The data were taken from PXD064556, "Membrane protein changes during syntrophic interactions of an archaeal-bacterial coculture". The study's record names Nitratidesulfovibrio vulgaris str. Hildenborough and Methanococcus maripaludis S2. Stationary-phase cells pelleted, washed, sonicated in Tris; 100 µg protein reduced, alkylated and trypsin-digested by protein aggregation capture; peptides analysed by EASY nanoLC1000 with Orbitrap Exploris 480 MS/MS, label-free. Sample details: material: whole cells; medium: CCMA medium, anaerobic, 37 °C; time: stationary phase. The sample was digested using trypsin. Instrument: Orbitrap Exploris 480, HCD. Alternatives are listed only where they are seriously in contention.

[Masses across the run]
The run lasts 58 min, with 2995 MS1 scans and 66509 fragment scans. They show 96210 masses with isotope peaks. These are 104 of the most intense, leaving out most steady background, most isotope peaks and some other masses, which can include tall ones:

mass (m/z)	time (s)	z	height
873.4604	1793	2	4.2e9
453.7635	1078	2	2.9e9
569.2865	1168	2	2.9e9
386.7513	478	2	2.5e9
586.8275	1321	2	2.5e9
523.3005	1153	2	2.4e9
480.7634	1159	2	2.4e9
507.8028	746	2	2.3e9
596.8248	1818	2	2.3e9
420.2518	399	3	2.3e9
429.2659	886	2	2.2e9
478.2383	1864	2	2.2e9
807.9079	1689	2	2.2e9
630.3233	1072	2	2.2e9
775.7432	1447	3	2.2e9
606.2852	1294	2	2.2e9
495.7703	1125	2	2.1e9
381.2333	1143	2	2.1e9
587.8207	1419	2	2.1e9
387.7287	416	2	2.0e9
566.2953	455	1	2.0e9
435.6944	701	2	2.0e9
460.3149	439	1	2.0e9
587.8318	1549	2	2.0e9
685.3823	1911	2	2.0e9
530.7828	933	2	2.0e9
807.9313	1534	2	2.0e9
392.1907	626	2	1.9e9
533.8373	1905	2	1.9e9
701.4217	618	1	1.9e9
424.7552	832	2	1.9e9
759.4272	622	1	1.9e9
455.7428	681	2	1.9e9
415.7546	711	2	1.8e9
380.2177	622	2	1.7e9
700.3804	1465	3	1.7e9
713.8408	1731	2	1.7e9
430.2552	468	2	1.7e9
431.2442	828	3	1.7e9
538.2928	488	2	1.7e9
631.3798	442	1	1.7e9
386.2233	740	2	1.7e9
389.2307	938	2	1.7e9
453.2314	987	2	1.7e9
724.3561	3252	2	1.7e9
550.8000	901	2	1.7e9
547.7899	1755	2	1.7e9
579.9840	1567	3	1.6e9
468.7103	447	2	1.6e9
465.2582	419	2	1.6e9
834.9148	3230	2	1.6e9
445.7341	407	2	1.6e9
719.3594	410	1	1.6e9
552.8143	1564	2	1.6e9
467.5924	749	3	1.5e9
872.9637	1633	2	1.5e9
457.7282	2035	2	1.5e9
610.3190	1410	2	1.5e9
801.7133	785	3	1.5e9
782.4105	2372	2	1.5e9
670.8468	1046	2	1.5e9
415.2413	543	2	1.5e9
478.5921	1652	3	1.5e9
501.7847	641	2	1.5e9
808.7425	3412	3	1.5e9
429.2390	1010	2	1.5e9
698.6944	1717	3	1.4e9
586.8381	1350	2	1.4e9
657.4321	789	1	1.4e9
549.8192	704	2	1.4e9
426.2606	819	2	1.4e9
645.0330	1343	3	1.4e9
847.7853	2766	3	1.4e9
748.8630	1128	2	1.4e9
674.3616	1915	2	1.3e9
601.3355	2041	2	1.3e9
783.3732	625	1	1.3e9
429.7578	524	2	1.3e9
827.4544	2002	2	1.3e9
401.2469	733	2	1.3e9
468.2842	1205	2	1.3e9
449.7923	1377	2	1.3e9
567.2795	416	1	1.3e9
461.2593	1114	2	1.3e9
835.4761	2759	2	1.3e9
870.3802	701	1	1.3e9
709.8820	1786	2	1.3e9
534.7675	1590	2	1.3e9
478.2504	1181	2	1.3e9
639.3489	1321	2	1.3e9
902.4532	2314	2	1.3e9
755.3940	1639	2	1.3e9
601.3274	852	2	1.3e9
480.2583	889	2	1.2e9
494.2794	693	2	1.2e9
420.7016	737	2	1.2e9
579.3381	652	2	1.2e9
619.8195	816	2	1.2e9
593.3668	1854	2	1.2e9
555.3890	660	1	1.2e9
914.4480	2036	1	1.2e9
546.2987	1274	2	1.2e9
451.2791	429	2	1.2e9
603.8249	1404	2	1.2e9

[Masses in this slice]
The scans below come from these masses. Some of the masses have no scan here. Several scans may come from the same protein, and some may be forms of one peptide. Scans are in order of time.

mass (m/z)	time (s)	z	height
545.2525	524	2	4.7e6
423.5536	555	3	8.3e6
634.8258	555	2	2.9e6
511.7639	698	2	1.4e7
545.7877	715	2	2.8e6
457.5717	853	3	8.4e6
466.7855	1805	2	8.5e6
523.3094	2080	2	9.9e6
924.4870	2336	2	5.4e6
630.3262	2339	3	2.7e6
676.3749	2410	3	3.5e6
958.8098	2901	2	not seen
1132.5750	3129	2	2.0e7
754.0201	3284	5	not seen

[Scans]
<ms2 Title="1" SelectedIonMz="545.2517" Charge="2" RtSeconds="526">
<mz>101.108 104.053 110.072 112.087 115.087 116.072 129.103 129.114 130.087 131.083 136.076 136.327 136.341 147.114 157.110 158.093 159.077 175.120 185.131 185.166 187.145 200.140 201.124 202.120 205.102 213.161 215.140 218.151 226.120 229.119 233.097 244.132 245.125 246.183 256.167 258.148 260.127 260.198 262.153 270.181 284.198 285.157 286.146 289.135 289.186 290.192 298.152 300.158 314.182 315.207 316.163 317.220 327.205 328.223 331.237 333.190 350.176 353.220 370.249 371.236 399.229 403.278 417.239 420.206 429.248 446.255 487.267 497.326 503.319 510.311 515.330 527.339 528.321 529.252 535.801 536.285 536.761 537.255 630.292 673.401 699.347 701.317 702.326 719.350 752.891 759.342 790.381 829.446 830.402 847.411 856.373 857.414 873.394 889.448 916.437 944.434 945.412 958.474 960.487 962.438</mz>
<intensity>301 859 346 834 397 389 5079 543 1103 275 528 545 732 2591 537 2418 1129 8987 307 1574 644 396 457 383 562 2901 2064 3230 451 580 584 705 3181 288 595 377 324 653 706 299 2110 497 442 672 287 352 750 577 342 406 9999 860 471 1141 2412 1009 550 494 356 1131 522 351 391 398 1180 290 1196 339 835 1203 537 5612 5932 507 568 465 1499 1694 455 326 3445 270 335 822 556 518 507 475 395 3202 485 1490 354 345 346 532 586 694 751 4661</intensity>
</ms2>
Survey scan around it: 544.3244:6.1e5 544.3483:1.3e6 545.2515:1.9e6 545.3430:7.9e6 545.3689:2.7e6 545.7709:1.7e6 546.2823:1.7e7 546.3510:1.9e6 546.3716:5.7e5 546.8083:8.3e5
Peptide call: MTGTPDSPQR
Certainty: less likely
Protein: CgeB family protein (DVU_1447, Q72C37, Nitratidesulfovibrio vulgaris), if the peptide is right
Peak identities:
mz,ion
104.053,imm. M
112.087,imm. R-NH3
129.114,imm. R
157.110,y1-H2O
158.093,y1-NH3
175.120,y1
205.102,a2
233.097,b2
286.146,y2-NH3
350.176,y6²⁺
420.206,y8-H2O²⁺
487.267,y4
699.347,y6
857.414,y8
958.474,y9

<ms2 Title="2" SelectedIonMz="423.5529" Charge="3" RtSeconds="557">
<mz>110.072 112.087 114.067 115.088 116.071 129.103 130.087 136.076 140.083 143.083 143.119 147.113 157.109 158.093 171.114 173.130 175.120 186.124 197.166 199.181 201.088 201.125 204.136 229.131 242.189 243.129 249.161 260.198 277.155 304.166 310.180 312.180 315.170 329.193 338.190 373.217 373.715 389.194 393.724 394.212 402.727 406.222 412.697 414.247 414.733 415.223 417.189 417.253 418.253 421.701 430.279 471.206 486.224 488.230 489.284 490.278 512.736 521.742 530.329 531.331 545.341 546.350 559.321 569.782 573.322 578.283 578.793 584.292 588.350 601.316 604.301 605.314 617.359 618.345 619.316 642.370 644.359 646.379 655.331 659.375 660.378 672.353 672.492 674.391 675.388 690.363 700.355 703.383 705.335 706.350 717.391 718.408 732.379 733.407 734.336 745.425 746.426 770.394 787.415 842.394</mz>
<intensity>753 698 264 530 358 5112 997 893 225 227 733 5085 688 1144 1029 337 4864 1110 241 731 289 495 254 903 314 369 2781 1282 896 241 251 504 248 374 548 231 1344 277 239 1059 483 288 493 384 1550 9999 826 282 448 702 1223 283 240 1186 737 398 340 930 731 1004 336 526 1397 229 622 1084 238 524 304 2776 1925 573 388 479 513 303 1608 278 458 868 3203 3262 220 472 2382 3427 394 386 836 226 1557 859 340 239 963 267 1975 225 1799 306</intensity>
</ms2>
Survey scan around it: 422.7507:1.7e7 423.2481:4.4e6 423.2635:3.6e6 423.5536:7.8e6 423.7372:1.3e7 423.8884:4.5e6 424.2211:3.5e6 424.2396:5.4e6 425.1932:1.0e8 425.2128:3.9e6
Peptide call: ILAEHTYEHR
Certainty: highly likely
Protein: CgeB family protein (DVU_1447, Q72C37, Nitratidesulfovibrio vulgaris)
Peak identities:
mz,ion
110.072,imm. H
112.087,imm. R-NH3
136.076,imm. Y
157.109,y1-H2O
158.093,y1-NH3
175.120,y1
199.181,a2
312.180,y2
412.697,y6-H2O²⁺
421.701,y6²⁺
486.224,y7²⁺
512.736,y8-H2O²⁺
521.742,y8²⁺
578.283,y9²⁺
705.335,y5
842.394,y6

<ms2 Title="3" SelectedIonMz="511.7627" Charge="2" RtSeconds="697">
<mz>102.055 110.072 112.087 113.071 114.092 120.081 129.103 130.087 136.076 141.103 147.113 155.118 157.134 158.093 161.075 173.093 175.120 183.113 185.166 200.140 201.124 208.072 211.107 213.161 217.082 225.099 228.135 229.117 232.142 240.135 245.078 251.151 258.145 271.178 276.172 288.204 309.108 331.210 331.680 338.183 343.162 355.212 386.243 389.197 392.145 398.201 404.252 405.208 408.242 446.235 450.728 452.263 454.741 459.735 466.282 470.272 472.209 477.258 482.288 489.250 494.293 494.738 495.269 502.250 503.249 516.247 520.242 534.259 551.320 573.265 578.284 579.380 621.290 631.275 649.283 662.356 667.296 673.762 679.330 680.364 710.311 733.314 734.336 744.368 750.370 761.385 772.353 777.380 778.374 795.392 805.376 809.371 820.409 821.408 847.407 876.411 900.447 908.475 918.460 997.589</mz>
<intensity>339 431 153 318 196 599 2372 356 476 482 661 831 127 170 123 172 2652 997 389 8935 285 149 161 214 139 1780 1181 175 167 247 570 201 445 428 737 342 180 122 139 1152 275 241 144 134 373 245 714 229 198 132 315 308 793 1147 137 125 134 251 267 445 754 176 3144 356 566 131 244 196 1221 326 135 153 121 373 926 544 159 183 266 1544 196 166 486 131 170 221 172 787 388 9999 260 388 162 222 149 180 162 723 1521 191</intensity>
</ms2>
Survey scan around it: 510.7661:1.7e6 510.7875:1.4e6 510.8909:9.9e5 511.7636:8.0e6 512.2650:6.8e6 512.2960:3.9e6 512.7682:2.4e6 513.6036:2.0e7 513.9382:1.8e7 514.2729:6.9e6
Peptide call: NIDEFKEK
Certainty: about even
Other possibilities: NLDEFKEK - about even
These differ only by I and L, which have the same mass.
Protein: 5'-nucleotidase SurE (surE, Q6LYE0, Methanococcus maripaludis)
Peak identities under the best match:
mz,ion
102.055,imm. E
120.081,imm. F
129.103,y1-H2O
130.087,y1-NH3
147.113,y1
200.140,a2
201.124,internal ID-CO
211.107,b2-NH3
217.082,internal DE-CO
228.135,b2
229.117,internal ID
245.078,internal DE
258.145,y2-H2O
276.172,internal FK
331.680,y5-H2O²⁺
343.162,b3
386.243,y3-H2O
389.197,y6-H2O²⁺
392.145,internal DEF
398.201,y6²⁺
404.252,y3
454.741,y7²⁺
472.209,b4
503.249,parent-NH3²⁺
520.242,internal DEFK
534.259,internal EFKE
551.320,y4
662.356,y5-H2O
680.364,y5
777.380,y6-H2O
795.392,y6
876.411,b7
908.475,y7

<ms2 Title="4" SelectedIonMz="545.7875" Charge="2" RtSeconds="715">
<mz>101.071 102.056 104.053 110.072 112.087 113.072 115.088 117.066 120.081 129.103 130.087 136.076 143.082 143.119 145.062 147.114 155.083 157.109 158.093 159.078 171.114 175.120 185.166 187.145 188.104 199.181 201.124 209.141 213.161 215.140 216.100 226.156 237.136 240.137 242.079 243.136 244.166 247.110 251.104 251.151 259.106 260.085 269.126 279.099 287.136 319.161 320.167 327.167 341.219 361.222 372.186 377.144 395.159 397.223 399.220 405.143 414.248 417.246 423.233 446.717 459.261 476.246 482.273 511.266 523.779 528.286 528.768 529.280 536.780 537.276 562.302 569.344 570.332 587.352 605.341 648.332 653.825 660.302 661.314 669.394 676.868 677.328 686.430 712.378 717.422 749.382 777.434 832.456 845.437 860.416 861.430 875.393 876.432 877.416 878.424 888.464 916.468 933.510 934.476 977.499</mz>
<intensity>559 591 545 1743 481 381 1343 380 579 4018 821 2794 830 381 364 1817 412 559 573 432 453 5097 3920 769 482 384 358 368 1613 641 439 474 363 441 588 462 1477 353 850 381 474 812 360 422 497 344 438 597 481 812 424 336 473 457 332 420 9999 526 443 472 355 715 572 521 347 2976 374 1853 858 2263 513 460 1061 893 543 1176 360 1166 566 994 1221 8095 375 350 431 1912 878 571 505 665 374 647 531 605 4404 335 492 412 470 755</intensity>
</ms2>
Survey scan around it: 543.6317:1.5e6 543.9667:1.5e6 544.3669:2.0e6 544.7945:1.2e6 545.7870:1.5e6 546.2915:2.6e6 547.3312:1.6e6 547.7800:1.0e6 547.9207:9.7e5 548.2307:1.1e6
Peptide call: RYLEDPAAR
Certainty: almost certain
Protein: CgeB family protein (DVU_1447, Q72C37, Nitratidesulfovibrio vulgaris)
Peak identities:
mz,ion
102.056,imm. E
112.087,imm. R-NH3
136.076,imm. Y
157.109,y1-H2O
158.093,y1-NH3
175.120,y1
240.137,internal PAA
320.167,b2
397.223,y4-NH3
414.248,y4
511.266,y5-H2O
529.280,y5
536.780,parent-H2O²⁺
537.276,parent-NH3²⁺
562.302,b4
660.302,b5-NH3
677.328,b5
845.437,b7
888.464,a8
916.468,b8
934.476,y8

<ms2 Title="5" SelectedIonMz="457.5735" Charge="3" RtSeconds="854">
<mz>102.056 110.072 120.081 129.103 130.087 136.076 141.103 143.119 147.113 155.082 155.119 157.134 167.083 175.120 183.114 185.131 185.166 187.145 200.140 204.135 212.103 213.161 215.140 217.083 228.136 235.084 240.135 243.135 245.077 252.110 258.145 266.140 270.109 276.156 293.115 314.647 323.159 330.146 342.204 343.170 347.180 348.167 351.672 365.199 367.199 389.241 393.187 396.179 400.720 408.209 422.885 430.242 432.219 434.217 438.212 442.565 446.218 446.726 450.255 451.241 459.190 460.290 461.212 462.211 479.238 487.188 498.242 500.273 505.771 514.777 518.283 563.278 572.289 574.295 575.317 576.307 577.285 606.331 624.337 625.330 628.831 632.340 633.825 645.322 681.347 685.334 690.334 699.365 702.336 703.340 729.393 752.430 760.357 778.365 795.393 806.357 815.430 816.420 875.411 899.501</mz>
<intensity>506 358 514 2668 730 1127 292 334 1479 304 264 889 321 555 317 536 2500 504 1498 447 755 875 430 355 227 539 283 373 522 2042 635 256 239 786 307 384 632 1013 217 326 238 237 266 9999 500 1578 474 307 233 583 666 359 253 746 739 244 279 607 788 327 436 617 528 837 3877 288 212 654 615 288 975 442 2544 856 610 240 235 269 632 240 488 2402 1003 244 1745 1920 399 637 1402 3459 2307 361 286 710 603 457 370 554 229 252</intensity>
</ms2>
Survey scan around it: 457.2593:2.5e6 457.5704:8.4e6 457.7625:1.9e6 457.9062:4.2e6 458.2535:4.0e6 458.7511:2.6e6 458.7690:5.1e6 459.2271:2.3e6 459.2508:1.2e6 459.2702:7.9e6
Peptide call: NIDEFKEKYGK
Certainty: almost certain
Protein: 5'-nucleotidase SurE (surE, Q6LYE0, Methanococcus maripaludis)
Peak identities:
mz,ion
102.056,imm. E
120.081,imm. F
129.103,y1-H2O
130.087,y1-NH3
136.076,imm. Y
147.113,y1
200.140,a2
204.135,y2
228.136,b2
367.199,y3
450.255,y7²⁺
505.771,y8-H2O²⁺
514.777,y8²⁺
563.278,y9-H2O²⁺
572.289,y9²⁺
606.331,y5-H2O
624.337,y5
628.831,y10²⁺
752.430,y6
899.501,y7
Apparently also in the isolation window: NHLNPNYELEK (3+), giving b2 252.110, y2 276.156, y3 389.241, b4 479.238, y4 518.283, y5 681.347, b6 690.334, y6 795.393

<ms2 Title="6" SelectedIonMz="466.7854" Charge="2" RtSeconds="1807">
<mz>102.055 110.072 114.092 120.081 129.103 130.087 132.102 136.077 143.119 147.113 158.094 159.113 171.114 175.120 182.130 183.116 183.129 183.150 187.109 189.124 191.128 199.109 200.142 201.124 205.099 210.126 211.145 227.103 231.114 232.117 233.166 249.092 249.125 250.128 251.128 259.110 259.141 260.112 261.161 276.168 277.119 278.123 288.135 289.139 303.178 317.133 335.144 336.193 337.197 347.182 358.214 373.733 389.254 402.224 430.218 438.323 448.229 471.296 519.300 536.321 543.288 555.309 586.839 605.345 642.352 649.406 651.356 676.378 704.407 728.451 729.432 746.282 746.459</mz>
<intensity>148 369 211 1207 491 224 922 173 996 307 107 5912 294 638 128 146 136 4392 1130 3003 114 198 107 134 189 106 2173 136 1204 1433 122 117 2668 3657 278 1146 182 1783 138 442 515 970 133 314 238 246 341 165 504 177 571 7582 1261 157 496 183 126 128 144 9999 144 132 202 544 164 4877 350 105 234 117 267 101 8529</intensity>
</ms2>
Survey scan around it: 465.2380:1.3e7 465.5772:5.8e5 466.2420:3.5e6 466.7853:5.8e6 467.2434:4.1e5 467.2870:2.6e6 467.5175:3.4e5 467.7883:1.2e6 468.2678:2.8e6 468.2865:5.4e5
Peptide call: SVPLFLTR
Certainty: almost certain
Protein: CgeB family protein (DVU_1447, Q72C37, Nitratidesulfovibrio vulgaris)
Peak identities:
mz,ion
120.081,imm. F
158.094,y1-NH3
159.113,a2
175.120,y1
183.150,internal PL-CO
187.109,b2
211.145,internal PL
233.166,internal LF-CO
259.141,y2-NH3
261.161,internal LF
276.168,y2
358.214,internal PLF
373.733,y6²⁺
389.254,y3
471.296,internal PLFL
519.300,y4-NH3
536.321,y4
649.406,y5
728.451,y6-H2O
729.432,y6-NH3
746.459,y6

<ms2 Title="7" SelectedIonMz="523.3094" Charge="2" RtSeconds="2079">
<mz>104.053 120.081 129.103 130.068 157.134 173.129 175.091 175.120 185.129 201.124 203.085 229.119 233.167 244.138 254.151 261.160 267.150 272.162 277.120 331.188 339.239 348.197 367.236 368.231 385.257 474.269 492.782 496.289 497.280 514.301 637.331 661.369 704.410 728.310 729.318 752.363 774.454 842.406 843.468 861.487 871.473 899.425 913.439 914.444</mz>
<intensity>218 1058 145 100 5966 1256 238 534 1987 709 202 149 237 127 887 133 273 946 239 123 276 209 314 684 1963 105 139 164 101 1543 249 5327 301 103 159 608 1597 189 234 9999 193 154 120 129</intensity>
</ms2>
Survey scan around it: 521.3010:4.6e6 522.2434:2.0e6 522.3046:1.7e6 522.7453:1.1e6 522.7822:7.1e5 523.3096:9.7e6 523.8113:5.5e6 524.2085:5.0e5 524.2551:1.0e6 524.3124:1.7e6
Peptide call: AISLFEPLR
Certainty: almost certain
Protein: 5'-nucleotidase SurE (surE, Q6LYE0, Methanococcus maripaludis)
Peak identities:
mz,ion
120.081,imm. F
157.134,a2
173.129,internal IS-CO
175.120,y1
185.129,b2
201.124,internal IS
233.167,internal LF-CO
254.151,b3-H2O
261.160,internal LF
272.162,b3
277.120,internal FE
331.188,y5²⁺
367.236,b4-H2O
368.231,y3-NH3
385.257,y3
496.289,y4-H2O
514.301,y4
661.369,y5
774.454,y6
843.468,y7-H2O
861.487,y7

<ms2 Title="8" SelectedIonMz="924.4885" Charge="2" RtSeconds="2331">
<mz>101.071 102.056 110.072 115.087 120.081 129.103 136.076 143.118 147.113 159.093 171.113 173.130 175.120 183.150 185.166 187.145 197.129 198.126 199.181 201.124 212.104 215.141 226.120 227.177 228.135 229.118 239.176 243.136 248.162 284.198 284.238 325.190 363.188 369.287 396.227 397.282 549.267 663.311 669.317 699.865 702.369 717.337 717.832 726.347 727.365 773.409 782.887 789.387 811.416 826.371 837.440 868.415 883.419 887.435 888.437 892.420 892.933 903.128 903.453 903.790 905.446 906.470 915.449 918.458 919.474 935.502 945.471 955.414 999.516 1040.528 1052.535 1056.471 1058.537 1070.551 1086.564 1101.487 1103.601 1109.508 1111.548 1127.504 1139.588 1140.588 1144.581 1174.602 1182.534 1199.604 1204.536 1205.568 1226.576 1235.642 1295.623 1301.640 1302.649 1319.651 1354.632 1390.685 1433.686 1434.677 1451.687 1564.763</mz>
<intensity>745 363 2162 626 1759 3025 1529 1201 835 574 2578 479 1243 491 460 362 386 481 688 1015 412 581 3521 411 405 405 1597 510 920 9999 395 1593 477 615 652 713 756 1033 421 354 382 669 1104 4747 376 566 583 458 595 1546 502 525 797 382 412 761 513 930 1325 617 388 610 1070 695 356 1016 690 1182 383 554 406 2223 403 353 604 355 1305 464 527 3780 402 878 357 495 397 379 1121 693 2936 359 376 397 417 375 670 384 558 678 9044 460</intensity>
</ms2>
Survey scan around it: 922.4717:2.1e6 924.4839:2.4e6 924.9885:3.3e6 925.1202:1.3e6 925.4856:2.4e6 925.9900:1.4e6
Peptide call: GLLLPQVATEYNWDTK
Certainty: almost certain
Protein: Protein MMP0546 (MMP0546, Q6LZS7, Methanococcus maripaludis)
Peak identities:
mz,ion
101.071,imm. Q
102.056,imm. E
129.103,y1-H2O
136.076,imm. Y
143.118,a2
147.113,y1
159.093,imm. W
171.113,b2
198.126,internal PQ-CO
199.181,internal LL-CO
226.120,internal PQ
227.177,internal LL
228.135,internal QV
248.162,y2
284.198,b3
325.190,internal PQV
363.188,y3
369.287,a4
396.227,internal PQVA
397.282,b4
549.267,y4
663.311,y5
717.337,y12-H2O²⁺
717.832,y12-NH3²⁺
726.347,y12²⁺
782.887,y13²⁺
826.371,y6
955.414,y7
1056.471,y8
1127.504,y9
1226.576,y10
1354.632,y11
1433.686,y12-H2O
1451.687,y12
1564.763,y13

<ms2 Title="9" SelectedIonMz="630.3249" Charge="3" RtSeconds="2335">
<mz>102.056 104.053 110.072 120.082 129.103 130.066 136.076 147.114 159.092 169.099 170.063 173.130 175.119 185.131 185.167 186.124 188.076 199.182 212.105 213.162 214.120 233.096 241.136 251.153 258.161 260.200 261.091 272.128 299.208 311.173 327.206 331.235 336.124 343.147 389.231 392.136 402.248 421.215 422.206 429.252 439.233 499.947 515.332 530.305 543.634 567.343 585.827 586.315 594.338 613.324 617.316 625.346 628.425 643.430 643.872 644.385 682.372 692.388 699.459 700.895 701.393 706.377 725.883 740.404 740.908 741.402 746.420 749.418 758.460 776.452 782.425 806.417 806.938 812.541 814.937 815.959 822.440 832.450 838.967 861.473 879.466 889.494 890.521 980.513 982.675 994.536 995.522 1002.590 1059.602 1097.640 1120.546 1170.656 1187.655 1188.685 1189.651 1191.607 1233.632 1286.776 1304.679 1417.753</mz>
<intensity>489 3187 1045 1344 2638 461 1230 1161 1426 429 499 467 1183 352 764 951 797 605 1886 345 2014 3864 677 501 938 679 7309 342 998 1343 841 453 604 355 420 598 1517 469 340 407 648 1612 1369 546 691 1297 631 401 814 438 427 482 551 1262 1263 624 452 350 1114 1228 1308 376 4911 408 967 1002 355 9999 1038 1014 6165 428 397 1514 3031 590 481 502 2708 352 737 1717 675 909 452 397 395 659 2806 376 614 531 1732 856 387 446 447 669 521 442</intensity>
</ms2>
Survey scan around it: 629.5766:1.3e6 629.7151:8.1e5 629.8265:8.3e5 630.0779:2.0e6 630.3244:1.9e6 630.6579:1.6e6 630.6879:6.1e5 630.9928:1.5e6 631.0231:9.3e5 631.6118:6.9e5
Peptide call: MEMPNVQGLMDKIGVAR
Certainty: about even
Other possibilities: MEMPNVQGLMDKLGVAR - about even
These differ only by I and L, which have the same mass.
Protein: Signal peptide peptidase SppA, 36K type (sppA, Q726F9, Nitratidesulfovibrio vulgaris)
Peak identities under the best match:
mz,ion
102.056,imm. E
104.053,imm. M
175.119,y1
186.124,internal NV-CO
212.105,internal PN
214.120,internal NV
233.096,a2
261.091,b2
299.208,internal KIG
311.173,internal PNV
343.147,internal MPN
392.136,b3
402.248,y4
439.233,internal PNVQ
499.947,y14³⁺
515.332,y5
530.305,y10²⁺
585.827,y11-NH3²⁺
594.338,y11²⁺
643.430,y6
643.872,y12²⁺
692.388,y13-NH3²⁺
700.895,y13²⁺
701.393,y13²⁺ iso1
740.404,y14-H2O²⁺
740.908,y14-NH3²⁺
749.418,y14²⁺
758.460,y7
806.417,y15-NH3²⁺
814.937,y15²⁺
879.466,y16²⁺
889.494,y8
1002.590,y9
1059.602,y10
1170.656,y11-NH3
1187.655,y11

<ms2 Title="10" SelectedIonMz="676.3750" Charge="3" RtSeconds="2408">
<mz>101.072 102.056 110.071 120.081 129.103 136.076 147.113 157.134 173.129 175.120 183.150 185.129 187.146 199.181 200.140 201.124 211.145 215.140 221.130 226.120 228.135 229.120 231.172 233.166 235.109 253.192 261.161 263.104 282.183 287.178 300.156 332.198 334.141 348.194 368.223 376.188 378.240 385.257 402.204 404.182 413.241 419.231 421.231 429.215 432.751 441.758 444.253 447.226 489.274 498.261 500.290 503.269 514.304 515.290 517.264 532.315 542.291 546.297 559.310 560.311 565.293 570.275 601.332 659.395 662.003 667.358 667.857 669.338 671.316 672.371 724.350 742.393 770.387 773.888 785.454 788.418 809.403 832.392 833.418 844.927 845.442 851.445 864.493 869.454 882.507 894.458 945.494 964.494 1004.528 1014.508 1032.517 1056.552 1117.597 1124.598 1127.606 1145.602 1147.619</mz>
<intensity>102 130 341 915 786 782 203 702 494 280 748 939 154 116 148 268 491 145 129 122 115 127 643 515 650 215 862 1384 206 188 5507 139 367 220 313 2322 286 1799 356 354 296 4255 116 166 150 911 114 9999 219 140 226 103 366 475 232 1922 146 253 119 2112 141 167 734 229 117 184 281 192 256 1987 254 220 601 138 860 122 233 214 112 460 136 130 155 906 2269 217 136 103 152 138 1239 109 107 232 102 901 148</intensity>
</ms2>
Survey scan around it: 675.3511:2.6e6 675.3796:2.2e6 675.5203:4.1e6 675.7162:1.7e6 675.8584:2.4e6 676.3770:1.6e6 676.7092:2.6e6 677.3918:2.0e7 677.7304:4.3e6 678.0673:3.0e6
Peptide call: SLGFEHVVYLPLATDPLR
Certainty: almost certain
Protein: CgeB family protein (DVU_1447, Q72C37, Nitratidesulfovibrio vulgaris)
Peak identities:
mz,ion
102.056,imm. E
110.071,imm. H
120.081,imm. F
136.076,imm. Y
173.129,a2
175.120,y1
201.124,b2
282.183,internal PLA
334.141,internal GFE
385.257,y3
432.751,y8-H2O²⁺
441.758,y8²⁺
447.226,internal LGFE
498.261,internal PLATD
601.332,y5
671.316,b6
672.371,y6
742.393,a7
770.387,b7
785.454,y7
851.445,b8-H2O
864.493,y8-H2O
869.454,b8
882.507,y8
1004.528,a9
1014.508,b9-H2O
1032.517,b9
1145.602,b10

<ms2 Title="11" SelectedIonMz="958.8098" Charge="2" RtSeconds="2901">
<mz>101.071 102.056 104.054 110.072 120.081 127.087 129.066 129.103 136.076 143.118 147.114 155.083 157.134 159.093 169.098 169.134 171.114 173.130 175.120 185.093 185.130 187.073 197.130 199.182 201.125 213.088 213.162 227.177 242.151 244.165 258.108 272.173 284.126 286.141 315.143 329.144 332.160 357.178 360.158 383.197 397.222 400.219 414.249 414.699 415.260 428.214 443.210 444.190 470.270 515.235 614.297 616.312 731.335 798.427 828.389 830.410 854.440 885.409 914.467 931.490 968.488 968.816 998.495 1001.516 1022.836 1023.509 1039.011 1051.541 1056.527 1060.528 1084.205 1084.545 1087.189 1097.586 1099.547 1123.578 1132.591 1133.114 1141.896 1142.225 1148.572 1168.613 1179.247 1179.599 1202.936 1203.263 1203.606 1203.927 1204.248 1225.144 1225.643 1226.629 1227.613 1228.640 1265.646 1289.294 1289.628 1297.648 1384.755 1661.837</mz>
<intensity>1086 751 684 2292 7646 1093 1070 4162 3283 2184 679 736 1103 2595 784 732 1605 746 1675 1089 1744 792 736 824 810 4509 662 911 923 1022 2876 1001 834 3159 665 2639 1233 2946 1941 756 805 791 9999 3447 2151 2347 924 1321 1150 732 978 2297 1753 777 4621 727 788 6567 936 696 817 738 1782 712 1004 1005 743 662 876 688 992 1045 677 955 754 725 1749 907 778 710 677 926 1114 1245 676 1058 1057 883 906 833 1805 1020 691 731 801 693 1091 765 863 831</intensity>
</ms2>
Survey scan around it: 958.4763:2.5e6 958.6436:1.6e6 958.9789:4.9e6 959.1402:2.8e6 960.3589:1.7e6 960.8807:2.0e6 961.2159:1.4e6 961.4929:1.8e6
Peptide call: no confident match

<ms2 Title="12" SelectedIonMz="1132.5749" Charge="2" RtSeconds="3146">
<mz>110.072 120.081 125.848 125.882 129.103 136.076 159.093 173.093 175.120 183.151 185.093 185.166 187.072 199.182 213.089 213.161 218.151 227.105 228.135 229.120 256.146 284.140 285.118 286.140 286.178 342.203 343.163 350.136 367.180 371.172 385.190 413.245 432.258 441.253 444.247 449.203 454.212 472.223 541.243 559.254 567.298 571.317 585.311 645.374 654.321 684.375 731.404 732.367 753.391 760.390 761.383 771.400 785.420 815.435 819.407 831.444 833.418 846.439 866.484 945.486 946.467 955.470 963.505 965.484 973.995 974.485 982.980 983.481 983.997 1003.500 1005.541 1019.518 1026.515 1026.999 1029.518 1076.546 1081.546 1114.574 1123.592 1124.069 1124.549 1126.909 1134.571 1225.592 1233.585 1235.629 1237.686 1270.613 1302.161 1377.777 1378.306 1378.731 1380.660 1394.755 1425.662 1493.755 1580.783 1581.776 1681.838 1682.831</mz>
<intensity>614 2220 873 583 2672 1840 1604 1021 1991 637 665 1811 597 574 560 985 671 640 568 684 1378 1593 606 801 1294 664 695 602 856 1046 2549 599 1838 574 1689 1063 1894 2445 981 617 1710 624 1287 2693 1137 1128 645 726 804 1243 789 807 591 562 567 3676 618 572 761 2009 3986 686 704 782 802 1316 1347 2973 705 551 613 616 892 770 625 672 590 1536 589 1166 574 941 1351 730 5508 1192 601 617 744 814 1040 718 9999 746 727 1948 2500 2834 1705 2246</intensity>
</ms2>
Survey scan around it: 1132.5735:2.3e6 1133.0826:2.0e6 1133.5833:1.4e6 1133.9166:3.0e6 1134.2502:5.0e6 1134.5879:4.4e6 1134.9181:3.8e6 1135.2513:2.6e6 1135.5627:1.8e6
Peptide call: LVSPWTSIFTWDADNVGSLR
Certainty: almost certain
Protein: CgeB family protein (DVU_1447, Q72C37, Nitratidesulfovibrio vulgaris)
Peak identities:
mz,ion
120.081,imm. F
159.093,imm. W
175.120,y1
185.093,internal SP
185.166,a2
187.072,internal DA
213.161,b2
256.146,internal PW-CO
284.140,internal PW
367.180,internal PWT-H2O
371.172,internal SPW
385.190,internal PWT
432.258,y4
472.223,internal SPWT
585.311,internal PWTSI
645.374,y6
684.375,b6
753.391,b7-H2O
760.390,y7
771.400,b7
831.444,y8
866.484,b8-H2O
946.467,y9
973.995,y17-H2O²⁺
974.485,y17-NH3²⁺
982.980,y17²⁺
983.481,y17²⁺ iso1
1026.515,y18²⁺
1114.574,b10-H2O
1123.592,parent-H2O²⁺
1124.069,parent-NH3²⁺
1233.585,y11
1380.660,y12
1493.755,y13
1580.783,y14
1581.776,y14 iso1
1681.838,y15
1682.831,y15 iso1

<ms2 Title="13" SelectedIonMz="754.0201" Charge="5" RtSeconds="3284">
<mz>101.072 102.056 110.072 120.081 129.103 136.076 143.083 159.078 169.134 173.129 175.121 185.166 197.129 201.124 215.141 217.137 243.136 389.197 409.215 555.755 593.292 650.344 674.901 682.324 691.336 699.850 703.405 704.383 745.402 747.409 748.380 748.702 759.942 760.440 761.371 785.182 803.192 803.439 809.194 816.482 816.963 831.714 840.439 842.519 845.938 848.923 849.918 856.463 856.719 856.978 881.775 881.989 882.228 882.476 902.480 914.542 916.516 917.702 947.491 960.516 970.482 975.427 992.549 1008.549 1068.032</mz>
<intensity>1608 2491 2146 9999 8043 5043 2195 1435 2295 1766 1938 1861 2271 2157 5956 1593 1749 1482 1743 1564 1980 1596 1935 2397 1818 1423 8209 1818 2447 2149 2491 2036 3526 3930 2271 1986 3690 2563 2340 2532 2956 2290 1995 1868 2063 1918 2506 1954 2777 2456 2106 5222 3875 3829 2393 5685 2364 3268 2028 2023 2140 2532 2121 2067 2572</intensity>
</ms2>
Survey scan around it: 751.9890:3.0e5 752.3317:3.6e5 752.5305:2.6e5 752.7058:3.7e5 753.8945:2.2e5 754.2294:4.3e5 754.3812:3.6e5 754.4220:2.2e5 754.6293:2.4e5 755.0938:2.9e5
Peptide call: ELTTLAPYDRADSPHASLPVLLGAGLGHALEALLQR
Certainty: about even
Protein: CgeB family protein (DVU_1447, Q72C37, Nitratidesulfovibrio vulgaris), if the peptide is right
Peak identities:
mz,ion
101.072,imm. Q
102.056,a1
110.072,imm. H
136.076,imm. Y
175.121,y1
215.141,a2
243.136,b2
674.901,y13²⁺
703.405,y14²⁺
759.942,y15²⁺
760.440,y15²⁺ iso1
816.482,y16²⁺
842.519,y7
914.542,y18²⁺
1068.032,b20²⁺

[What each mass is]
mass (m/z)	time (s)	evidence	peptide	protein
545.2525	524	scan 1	MTGTPDSPQR (only a guess)	CgeB family protein (Q72C37), if the peptide is right
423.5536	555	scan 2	ILAEHTYEHR	CgeB family protein (Q72C37)
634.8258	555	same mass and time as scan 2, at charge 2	ILAEHTYEHR	CgeB family protein (Q72C37)
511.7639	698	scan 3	NIDEFKEK (I or L uncertain)	surE
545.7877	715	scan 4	RYLEDPAAR	CgeB family protein (Q72C37)
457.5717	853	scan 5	NIDEFKEKYGK	surE
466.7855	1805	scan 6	SVPLFLTR	CgeB family protein (Q72C37)
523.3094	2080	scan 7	AISLFEPLR	surE
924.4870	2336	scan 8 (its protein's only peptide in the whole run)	GLLLPQVATEYNWDTK	Protein MMP0546 (Q6LZS7) (rests on one peptide)
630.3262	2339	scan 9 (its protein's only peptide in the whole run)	MEMPNVQGLMDKIGVAR (I or L uncertain)	sppA (rests on one peptide)
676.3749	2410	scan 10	SLGFEHVVYLPLATDPLR	CgeB family protein (Q72C37)
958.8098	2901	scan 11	unknown	-
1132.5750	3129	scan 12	LVSPWTSIFTWDADNVGSLR	CgeB family protein (Q72C37)
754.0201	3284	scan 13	ELTTLAPYDRADSPHASLPVLLGAGLGHALEALLQR (uncertain)	CgeB family protein (Q72C37), if the peptide is right

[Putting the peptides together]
- Scans 2, 4, 6, 10 and 12: 5 peptides of CgeB family protein (DVU_1447, Q72C37, Nitratidesulfovibrio vulgaris). These scans cover residues 277-314, 374-381, 527-535 and 546-555 of its 569 residues. Scans 1 and 13 may belong here too.
- Scans 3, 5 and 7: 3 peptides of 5'-nucleotidase SurE (surE, Q6LYE0, Methanococcus maripaludis). These scans cover residues 46-54 and 250-260 of its 262 residues.